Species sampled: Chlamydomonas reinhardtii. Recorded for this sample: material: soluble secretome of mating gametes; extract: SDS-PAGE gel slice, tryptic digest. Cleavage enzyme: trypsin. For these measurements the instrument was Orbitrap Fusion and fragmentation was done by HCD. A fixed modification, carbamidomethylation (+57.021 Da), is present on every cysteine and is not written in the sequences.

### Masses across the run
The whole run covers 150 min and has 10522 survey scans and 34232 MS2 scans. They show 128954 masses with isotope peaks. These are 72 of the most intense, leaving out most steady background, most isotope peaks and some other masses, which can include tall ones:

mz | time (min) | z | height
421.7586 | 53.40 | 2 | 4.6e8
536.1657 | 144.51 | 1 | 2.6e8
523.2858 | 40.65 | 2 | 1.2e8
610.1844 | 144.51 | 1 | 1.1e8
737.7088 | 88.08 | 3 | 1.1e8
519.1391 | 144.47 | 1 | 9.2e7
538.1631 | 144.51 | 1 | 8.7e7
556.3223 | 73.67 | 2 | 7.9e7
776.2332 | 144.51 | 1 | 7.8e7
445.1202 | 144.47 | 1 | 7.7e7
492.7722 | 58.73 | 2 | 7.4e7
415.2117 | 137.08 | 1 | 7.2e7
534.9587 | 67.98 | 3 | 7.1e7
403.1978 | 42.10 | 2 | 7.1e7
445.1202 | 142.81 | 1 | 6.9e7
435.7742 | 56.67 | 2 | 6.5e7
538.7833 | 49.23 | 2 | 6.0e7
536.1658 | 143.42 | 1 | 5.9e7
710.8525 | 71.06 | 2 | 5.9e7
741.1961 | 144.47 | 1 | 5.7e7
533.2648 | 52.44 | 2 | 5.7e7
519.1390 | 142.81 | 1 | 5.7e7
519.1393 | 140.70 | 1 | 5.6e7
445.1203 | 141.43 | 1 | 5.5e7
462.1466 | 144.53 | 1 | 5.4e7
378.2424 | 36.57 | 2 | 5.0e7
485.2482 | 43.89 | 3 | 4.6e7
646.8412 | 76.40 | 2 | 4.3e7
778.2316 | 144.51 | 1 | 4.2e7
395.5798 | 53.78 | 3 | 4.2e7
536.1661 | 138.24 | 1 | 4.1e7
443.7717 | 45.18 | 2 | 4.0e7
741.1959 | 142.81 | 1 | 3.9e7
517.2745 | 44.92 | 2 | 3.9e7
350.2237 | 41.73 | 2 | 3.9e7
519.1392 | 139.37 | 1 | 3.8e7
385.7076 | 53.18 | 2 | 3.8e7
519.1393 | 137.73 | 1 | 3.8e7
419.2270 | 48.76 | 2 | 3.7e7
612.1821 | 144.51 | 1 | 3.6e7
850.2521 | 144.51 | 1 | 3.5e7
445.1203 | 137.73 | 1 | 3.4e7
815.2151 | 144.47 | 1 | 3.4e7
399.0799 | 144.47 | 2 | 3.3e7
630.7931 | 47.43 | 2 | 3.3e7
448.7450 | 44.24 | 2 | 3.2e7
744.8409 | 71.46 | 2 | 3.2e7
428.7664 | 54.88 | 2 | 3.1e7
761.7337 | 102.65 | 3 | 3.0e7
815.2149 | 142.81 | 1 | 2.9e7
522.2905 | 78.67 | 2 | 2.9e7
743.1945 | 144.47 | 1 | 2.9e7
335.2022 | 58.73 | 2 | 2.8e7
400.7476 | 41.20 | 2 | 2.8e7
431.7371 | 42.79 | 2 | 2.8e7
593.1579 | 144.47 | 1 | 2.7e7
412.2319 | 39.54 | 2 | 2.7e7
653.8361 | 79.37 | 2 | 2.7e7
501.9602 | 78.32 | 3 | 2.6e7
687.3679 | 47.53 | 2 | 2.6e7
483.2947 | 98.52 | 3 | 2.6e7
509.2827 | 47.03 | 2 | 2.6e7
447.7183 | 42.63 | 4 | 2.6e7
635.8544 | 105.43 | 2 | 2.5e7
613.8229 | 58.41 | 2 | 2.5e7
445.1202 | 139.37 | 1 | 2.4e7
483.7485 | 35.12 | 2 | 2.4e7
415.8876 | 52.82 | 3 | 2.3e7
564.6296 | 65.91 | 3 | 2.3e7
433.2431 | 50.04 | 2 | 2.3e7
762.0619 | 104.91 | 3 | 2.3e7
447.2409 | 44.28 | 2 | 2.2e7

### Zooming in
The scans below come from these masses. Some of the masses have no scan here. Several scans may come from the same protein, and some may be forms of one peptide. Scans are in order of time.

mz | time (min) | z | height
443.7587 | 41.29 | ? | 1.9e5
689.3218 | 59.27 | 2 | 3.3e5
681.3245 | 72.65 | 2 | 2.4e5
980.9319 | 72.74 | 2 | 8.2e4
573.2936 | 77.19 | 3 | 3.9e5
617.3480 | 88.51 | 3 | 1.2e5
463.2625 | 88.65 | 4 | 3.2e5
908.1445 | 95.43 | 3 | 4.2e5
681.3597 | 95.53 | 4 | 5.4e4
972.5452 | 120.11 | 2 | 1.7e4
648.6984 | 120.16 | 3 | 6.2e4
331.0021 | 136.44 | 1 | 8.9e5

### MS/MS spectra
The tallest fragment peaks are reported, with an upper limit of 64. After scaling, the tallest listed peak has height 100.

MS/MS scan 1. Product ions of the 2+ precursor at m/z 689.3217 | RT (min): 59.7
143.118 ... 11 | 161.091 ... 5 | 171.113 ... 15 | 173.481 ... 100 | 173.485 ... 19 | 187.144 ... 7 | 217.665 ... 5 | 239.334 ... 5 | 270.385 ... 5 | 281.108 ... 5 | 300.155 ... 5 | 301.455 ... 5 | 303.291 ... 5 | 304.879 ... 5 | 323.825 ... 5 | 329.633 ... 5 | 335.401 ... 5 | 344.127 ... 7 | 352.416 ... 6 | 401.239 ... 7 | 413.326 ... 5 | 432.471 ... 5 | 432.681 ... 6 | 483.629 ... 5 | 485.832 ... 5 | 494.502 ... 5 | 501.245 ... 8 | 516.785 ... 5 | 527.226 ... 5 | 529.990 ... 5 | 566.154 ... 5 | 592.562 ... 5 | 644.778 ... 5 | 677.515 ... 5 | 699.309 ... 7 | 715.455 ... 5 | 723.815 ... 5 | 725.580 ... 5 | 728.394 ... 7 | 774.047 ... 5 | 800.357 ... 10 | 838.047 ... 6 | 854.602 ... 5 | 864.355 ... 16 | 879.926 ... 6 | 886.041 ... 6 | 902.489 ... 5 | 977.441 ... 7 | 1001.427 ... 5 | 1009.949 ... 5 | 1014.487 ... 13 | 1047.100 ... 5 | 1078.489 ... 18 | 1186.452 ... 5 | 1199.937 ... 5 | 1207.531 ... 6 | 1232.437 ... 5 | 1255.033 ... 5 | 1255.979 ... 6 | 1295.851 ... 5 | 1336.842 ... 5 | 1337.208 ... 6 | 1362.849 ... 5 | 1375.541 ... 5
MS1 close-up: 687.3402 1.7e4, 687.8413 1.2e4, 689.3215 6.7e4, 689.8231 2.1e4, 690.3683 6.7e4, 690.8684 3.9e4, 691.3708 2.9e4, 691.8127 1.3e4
Likeliest peptide: VAETLTM(ox)DYYR - very strong, 99%
Source protein: UDP-glucuronate decarboxylase (CHLRE_03g169400v5, A8IEW6)
Peak labels: 1078.489: y8+, 864.355: y6+, 171.113: b2+, 1014.487: y8-CH4SO+, 143.118: a2+, 800.357: y6-CH4SO+, 501.245: y3+, 977.441: y7+, 699.309: y5-CH4SO+, 432.681: y6++, 1207.531: y9+, 300.155: b3+

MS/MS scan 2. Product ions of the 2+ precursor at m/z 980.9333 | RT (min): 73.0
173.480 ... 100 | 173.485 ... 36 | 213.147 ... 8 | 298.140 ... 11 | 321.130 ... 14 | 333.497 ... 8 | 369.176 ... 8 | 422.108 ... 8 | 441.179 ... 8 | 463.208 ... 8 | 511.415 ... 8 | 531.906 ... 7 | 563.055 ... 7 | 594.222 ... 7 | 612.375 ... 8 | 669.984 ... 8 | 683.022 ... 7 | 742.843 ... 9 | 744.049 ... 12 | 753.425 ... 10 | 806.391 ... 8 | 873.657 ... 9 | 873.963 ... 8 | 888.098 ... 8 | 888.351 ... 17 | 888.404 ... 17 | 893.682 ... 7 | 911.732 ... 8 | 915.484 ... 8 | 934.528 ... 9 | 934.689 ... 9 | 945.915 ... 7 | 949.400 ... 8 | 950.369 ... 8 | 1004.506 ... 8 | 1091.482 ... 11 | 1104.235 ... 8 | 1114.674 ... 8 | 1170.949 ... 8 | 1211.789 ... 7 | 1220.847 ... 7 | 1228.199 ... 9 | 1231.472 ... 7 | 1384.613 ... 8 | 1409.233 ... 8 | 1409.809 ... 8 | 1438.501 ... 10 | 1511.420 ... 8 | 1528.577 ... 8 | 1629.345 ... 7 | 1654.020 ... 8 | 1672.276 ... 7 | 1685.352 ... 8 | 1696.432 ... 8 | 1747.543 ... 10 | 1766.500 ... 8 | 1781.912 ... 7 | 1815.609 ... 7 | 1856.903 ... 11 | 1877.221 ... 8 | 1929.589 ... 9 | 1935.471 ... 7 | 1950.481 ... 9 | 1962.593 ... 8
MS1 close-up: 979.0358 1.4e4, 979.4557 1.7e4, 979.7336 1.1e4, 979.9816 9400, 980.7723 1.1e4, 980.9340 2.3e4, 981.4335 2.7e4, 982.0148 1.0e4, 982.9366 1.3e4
Likeliest peptide: APEAAEDSVAAELEDCQR - weak, 60%
Source protein: Nucleosome assembly protein (CHLRE_06g307600v5, A0A2K3DRG2), if the peptide is right
Peak labels: 298.140: b3+, 1091.482: y9+, 463.208: y3+, 369.176: b4+, 949.400: y7+

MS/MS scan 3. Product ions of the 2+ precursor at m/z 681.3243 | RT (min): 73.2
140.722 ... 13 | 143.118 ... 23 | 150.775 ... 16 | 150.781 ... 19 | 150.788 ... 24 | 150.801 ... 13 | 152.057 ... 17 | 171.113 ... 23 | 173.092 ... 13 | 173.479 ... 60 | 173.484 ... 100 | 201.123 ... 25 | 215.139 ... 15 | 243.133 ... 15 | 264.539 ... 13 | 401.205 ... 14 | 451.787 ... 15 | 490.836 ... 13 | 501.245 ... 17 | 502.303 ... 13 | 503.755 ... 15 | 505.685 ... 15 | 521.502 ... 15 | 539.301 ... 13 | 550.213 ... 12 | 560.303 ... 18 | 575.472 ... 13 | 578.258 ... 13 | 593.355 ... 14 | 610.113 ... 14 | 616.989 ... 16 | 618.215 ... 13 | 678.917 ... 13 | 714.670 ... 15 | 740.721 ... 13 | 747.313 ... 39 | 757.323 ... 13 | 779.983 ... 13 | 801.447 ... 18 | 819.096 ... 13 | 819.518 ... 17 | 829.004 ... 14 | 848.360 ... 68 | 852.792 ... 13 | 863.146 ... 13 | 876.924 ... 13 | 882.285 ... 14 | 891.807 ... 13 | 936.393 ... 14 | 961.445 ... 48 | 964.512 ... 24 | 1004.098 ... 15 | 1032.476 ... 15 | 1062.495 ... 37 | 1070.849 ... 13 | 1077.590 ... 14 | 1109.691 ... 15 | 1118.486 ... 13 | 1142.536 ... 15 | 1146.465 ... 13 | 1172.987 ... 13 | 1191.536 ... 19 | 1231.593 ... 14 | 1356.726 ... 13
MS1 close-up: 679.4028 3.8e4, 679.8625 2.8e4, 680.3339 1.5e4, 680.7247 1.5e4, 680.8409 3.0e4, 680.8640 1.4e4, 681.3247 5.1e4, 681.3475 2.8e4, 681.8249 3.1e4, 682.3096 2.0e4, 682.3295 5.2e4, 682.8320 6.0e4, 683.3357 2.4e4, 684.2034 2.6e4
Against scan 1, this peptide measures about 15.99 Da lighter. Recurring here: that scan's b2+ and y3+. Shifted by that mass: scan 1's y6+ to 848.360, y7+ to 961.445, y8+ to 1062.495, y9+ to 1191.536.
Likeliest peptide: VAETLTMDYYR - very strong, 99%
Source protein: UDP-glucuronate decarboxylase (CHLRE_03g169400v5, A8IEW6)
Peak labels: 848.360: y6+, 961.445: y7+, 747.313: y5+, 1062.495: y8+, 171.113: b2+, 143.118: a2+, 1191.536: y9+, 501.245: y3+, 401.205: b4+

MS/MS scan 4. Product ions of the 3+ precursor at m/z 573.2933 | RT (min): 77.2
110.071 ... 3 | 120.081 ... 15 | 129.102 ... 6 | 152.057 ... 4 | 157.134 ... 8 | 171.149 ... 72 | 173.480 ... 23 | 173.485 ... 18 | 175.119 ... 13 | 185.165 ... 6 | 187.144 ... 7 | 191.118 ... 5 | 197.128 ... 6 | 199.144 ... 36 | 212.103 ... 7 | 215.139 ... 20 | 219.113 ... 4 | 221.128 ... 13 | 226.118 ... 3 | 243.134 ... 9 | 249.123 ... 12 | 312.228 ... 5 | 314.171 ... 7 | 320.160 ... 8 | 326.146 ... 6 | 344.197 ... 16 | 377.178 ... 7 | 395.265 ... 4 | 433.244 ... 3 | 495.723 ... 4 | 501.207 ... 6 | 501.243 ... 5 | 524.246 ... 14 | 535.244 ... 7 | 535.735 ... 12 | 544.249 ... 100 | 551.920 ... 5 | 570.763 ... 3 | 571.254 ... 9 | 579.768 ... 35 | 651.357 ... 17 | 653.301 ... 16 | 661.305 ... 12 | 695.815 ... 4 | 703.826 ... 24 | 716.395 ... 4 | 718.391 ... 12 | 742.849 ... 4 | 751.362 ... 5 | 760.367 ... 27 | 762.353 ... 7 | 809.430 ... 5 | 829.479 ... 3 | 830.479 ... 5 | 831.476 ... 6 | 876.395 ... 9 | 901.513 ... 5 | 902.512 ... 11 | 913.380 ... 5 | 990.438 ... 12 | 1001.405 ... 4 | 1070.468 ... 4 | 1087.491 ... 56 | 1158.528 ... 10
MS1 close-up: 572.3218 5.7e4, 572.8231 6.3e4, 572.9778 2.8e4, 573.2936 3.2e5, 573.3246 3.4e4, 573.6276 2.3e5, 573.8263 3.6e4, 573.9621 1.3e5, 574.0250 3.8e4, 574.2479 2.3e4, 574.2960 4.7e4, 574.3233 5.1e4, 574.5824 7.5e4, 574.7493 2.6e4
Likeliest peptide: VVLTFAPNNTHFSDR - very strong, 99%
Source protein: Nucleosome assembly protein (CHLRE_06g307600v5, A0A2K3DRG2)
Peak labels: 544.249: y9++, 171.149: a2+, 1087.491: y9+, 199.144: b2+, 579.768: y10++, 760.367: y13++, 703.826: y12++, 215.139: LT internal, 653.301: y11++, 120.081: imm(F), 524.246: y4+, 221.128: TF-CO internal, 175.119: y1+, 990.438: y8+, 535.735: y9-NH3++, 249.123: TF internal, 661.305: y5+, 1158.528: y10+, 876.395: y7+, 571.254: y10-NH3++, 320.160: TFA internal, 762.353: y6+, 187.144: LT-CO internal, 212.103: PN internal, 377.178: y3+, 535.244: y9-H2O++, 197.128: LT-H2O internal, 326.146: PNN internal, 312.228: b3+, 191.118: FA-CO internal, 751.362: y13-H2O++, 395.265: b4-H2O+, 219.113: FA internal, 1070.468: y9-NH3+, 495.723: y8++, 433.244: LTFA internal, 570.763: y10-H2O++, 110.071: imm(H)

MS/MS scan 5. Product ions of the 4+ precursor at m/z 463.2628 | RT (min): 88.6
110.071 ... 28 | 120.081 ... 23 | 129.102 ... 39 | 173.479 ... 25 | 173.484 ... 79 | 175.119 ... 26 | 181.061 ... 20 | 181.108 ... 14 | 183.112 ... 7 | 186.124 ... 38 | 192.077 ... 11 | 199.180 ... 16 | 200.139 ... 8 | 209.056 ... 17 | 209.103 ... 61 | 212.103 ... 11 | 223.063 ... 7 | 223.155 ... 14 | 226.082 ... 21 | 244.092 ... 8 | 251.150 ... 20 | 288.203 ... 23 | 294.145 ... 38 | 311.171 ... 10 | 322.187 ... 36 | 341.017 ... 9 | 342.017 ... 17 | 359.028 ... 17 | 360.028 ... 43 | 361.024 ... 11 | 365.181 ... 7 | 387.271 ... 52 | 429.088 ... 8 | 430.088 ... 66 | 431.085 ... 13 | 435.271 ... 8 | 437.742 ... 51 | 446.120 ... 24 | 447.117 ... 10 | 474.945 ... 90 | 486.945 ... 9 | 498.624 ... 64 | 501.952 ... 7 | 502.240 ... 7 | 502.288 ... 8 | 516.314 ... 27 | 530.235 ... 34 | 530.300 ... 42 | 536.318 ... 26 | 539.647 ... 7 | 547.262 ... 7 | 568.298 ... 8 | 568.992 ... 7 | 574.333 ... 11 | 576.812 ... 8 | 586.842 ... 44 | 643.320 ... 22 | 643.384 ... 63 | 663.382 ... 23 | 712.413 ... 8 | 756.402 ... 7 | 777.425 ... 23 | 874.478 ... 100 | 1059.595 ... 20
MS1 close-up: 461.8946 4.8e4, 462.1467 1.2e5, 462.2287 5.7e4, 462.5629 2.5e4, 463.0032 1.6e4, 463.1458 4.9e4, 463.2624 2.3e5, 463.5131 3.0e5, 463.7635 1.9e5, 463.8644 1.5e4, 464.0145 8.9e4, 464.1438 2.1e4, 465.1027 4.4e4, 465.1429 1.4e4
Likeliest peptide: ENIAHLIGKPNFEVIR - very strong, 99%
Source protein: UDP-glucuronate decarboxylase (CHLRE_03g169400v5, A8IEW6)
Peak labels: 874.478: y7+, 474.945: y12+++, 498.624: y13+++, 643.384: y11++, 209.103: AH internal, 387.271: y3+, 437.742: y7++, 586.842: y10++, 530.300: y9++, 186.124: GK internal, 322.187: IAH internal, 110.071: imm(H), 516.314: y4+, 536.318: y14+++, 175.119: y1+, 120.081: imm(F), 777.425: y6+, 288.203: y2+, 663.382: y5+, 226.082: b2-H2O+, 251.150: HL internal, 1059.595: y9+, 223.155: HL-CO internal, 181.108: AH-CO internal, 574.333: y15+++, 212.103: PN internal, 435.271: IAHL internal, 244.092: b2+, 547.262: b5-H2O+

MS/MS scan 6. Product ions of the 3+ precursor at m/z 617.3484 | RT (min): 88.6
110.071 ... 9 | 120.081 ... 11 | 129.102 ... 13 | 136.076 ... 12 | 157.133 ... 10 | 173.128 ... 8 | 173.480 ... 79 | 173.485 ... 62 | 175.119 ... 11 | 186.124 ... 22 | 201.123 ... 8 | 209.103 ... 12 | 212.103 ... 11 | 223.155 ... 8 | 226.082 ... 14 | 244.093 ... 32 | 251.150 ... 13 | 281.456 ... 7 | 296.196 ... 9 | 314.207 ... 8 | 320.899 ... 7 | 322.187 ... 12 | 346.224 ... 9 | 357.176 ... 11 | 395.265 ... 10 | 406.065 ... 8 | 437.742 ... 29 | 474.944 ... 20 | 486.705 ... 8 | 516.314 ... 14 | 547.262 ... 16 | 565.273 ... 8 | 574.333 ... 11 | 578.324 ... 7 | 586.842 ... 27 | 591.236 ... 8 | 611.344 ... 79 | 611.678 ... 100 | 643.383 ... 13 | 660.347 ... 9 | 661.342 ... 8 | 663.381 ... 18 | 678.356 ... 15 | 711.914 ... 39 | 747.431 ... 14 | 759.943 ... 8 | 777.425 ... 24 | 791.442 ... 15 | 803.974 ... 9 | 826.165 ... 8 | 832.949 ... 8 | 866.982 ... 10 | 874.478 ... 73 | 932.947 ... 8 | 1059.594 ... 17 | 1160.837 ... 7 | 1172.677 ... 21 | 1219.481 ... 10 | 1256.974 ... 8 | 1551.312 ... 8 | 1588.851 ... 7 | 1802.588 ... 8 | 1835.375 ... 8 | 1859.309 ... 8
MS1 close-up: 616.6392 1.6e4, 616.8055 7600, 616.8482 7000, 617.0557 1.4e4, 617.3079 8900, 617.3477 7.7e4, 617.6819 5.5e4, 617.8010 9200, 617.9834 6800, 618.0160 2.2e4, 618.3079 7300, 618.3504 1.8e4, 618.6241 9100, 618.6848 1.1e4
Same neutral mass as scan 5, in a different charge state and at about the same time. Shared peaks include that scan's y5+, y6+, y7+, y7++, y9+, y10++, y11++ and y15+++.
Likeliest peptide: ENIAHLIGKPNFEVIR - very strong, 99%
Source protein: UDP-glucuronate decarboxylase (CHLRE_03g169400v5, A8IEW6)
Peak labels: 611.678: precursor-NH3+++, 611.344: precursor-H2O+++, 874.478: y7+, 711.914: y12++, 244.093: b2+, 437.742: y7++, 586.842: y10++, 777.425: y6+, 186.124: GK internal, 1172.677: y10+, 663.381: y5+, 1059.594: y9+, 547.262: b5-H2O+, 678.356: b6+, 791.442: b7+, 226.082: b2-H2O+, 516.314: y4+, 747.431: y13++, 643.383: y11++, 251.150: HL internal, 209.103: AH internal, 322.187: IAH internal, 574.333: y15+++, 120.081: imm(F), 357.176: b3+, 212.103: PN internal, 175.119: y1+, 803.974: y14++, 660.347: b6-H2O+, 110.071: imm(H), 565.273: b5+, 223.155: HL-CO internal, 578.324: y10-NH3++

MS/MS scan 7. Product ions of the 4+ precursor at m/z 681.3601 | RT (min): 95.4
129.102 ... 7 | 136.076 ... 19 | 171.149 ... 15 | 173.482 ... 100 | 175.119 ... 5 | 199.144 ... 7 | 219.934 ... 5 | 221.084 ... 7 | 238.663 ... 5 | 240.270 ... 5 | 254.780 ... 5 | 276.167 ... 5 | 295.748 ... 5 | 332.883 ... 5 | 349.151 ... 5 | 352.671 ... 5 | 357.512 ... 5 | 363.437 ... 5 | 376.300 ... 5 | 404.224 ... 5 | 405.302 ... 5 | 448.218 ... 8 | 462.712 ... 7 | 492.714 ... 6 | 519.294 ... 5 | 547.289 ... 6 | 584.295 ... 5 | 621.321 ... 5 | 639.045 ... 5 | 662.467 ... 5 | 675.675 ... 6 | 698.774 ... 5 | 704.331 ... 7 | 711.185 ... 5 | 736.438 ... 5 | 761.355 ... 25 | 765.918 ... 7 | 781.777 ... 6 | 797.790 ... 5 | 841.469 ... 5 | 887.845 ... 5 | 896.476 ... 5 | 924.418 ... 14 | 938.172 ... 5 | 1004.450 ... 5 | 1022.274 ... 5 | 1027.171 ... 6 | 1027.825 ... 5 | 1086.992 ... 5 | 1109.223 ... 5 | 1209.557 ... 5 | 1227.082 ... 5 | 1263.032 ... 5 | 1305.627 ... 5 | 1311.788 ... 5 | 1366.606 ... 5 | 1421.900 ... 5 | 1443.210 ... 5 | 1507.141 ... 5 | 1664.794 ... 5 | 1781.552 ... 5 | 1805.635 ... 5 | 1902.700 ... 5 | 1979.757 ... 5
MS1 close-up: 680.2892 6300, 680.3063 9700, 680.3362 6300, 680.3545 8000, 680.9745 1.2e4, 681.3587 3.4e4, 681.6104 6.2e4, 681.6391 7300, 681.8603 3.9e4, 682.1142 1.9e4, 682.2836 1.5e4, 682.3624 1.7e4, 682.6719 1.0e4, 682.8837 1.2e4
Likeliest peptide: VVSNFVSQALTNKPITVYGDGQQTR - strong, 90%
Source protein: UDP-glucuronate decarboxylase (CHLRE_03g169400v5, A8IEW6)
Peak labels: 761.355: y7+, 136.076: imm(Y), 171.149: a2+, 924.418: y8+, 448.218: VSNF internal, 462.712: y8++, 704.331: y6+, 199.144: b2+, 547.289: b5+, 349.151: SNF internal, 841.469: b16-H2O++, 519.294: a5+, 175.119: y1+, 404.224: y3+, 276.167: y2+, 352.671: y6++

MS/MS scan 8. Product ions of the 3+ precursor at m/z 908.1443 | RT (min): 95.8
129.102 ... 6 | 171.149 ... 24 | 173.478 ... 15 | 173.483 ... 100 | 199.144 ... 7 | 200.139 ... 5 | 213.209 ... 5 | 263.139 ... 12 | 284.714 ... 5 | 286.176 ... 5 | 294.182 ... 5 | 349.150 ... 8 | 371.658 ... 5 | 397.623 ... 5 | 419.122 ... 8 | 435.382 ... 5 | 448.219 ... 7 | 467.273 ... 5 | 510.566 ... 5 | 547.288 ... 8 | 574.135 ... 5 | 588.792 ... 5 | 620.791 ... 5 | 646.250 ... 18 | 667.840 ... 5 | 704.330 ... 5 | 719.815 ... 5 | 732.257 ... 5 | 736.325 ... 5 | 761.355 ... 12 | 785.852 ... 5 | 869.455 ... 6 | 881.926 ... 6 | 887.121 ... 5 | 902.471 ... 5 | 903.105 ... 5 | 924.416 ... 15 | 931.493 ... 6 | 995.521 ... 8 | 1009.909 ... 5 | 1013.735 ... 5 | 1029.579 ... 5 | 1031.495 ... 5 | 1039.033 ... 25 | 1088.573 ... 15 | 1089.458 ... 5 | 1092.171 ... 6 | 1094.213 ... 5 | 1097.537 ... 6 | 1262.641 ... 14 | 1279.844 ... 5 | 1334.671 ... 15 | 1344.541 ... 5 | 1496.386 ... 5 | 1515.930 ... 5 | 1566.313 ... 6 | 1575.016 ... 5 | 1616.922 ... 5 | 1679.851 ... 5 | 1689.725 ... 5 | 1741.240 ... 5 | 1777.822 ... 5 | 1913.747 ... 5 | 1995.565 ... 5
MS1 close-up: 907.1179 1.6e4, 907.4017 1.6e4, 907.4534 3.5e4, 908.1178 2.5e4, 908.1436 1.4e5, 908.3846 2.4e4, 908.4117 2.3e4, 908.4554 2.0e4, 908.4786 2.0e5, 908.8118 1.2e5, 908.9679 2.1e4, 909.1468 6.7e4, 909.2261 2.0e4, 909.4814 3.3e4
The same neutral mass as scan 7, in a different charge state and at about the same time. The peaks in common include scan 7's b2+, b5+, y6+, y7+ and y8+.
Likeliest peptide: VVSNFVSQALTNKPITVYGDGQQTR - strong, 90%
Source protein: UDP-glucuronate decarboxylase (CHLRE_03g169400v5, A8IEW6)
Peak labels: 1039.033: y19++, 171.149: a2+, 1088.573: y20++, 924.416: y8+, 1334.671: y12+, 1262.641: y23++, 761.355: y7+, 995.521: y18++, 547.288: b5+, 349.150: SNF internal, 448.219: VSNF internal, 199.144: b2+, 931.493: y17++, 667.840: y12++, 704.330: y6+, 286.176: b3+, 902.471: precursor-NH3+++

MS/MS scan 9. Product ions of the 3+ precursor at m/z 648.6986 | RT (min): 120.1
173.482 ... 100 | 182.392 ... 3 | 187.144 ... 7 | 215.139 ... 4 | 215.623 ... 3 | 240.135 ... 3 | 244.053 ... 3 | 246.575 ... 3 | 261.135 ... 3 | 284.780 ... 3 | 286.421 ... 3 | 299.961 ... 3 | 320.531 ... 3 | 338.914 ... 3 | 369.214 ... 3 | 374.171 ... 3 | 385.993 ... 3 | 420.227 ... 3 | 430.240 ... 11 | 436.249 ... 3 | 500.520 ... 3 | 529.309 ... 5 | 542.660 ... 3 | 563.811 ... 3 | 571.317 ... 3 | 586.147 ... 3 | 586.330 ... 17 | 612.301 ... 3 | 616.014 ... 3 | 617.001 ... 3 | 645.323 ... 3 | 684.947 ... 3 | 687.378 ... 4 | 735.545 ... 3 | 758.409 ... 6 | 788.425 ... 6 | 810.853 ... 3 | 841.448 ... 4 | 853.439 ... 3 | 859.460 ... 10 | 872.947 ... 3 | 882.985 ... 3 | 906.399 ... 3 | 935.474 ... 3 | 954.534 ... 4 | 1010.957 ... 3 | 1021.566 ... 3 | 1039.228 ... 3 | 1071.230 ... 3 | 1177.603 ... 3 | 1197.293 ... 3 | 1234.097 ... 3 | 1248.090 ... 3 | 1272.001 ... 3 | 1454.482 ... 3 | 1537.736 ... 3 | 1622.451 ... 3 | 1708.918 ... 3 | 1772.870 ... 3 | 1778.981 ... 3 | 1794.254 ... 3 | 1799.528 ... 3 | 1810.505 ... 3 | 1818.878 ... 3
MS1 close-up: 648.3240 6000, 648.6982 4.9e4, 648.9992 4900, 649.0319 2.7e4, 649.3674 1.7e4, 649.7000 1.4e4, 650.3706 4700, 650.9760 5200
Likeliest peptide: ITPEFLSALIATTGVPSAR - strong, 90%
Source protein: Uncharacterized protein (CHLRE_06g288800v5, A0A2K3DQ54)
Peak labels: 586.330: y6+, 430.240: y4+, 859.460: b8+, 187.144: a2+, 788.425: b7+, 529.309: y5+, 687.378: y7+, 215.139: b2+, 841.448: b8-H2O+, 954.534: b9-H2O+, 645.323: PEFLSA internal, 215.623: y4++, 374.171: PEF internal

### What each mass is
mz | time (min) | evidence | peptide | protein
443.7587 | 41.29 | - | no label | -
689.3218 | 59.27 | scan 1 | VAETLTM(ox)DYYR | UDP-glucuronate decarboxylase (A8IEW6)
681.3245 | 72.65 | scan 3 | VAETLTMDYYR | UDP-glucuronate decarboxylase (A8IEW6)
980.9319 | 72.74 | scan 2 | APEAAEDSVAAELEDCQR (uncertain) | Nucleosome assembly protein (A0A2K3DRG2), if the peptide is right
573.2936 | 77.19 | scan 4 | VVLTFAPNNTHFSDR | Nucleosome assembly protein (A0A2K3DRG2)
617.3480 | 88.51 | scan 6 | ENIAHLIGKPNFEVIR | UDP-glucuronate decarboxylase (A8IEW6)
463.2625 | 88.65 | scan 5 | ENIAHLIGKPNFEVIR | UDP-glucuronate decarboxylase (A8IEW6)
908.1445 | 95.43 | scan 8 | VVSNFVSQALTNKPITVYGDGQQTR | UDP-glucuronate decarboxylase (A8IEW6)
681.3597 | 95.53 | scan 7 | VVSNFVSQALTNKPITVYGDGQQTR | UDP-glucuronate decarboxylase (A8IEW6)
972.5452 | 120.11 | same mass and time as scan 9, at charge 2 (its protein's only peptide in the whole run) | ITPEFLSALIATTGVPSAR | Uncharacterized protein (A0A2K3DQ54) (rests on one peptide)
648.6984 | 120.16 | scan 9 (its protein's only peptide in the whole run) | ITPEFLSALIATTGVPSAR | Uncharacterized protein (A0A2K3DQ54) (rests on one peptide)
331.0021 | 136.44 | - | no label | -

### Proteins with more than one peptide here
- Scans 1, 3, 5, 6, 7 and 8: 3 peptides of UDP-glucuronate decarboxylase (CHLRE_03g169400v5, A8IEW6). These scans cover residues 57-72, 167-177 and 203-227 of its 328 residues.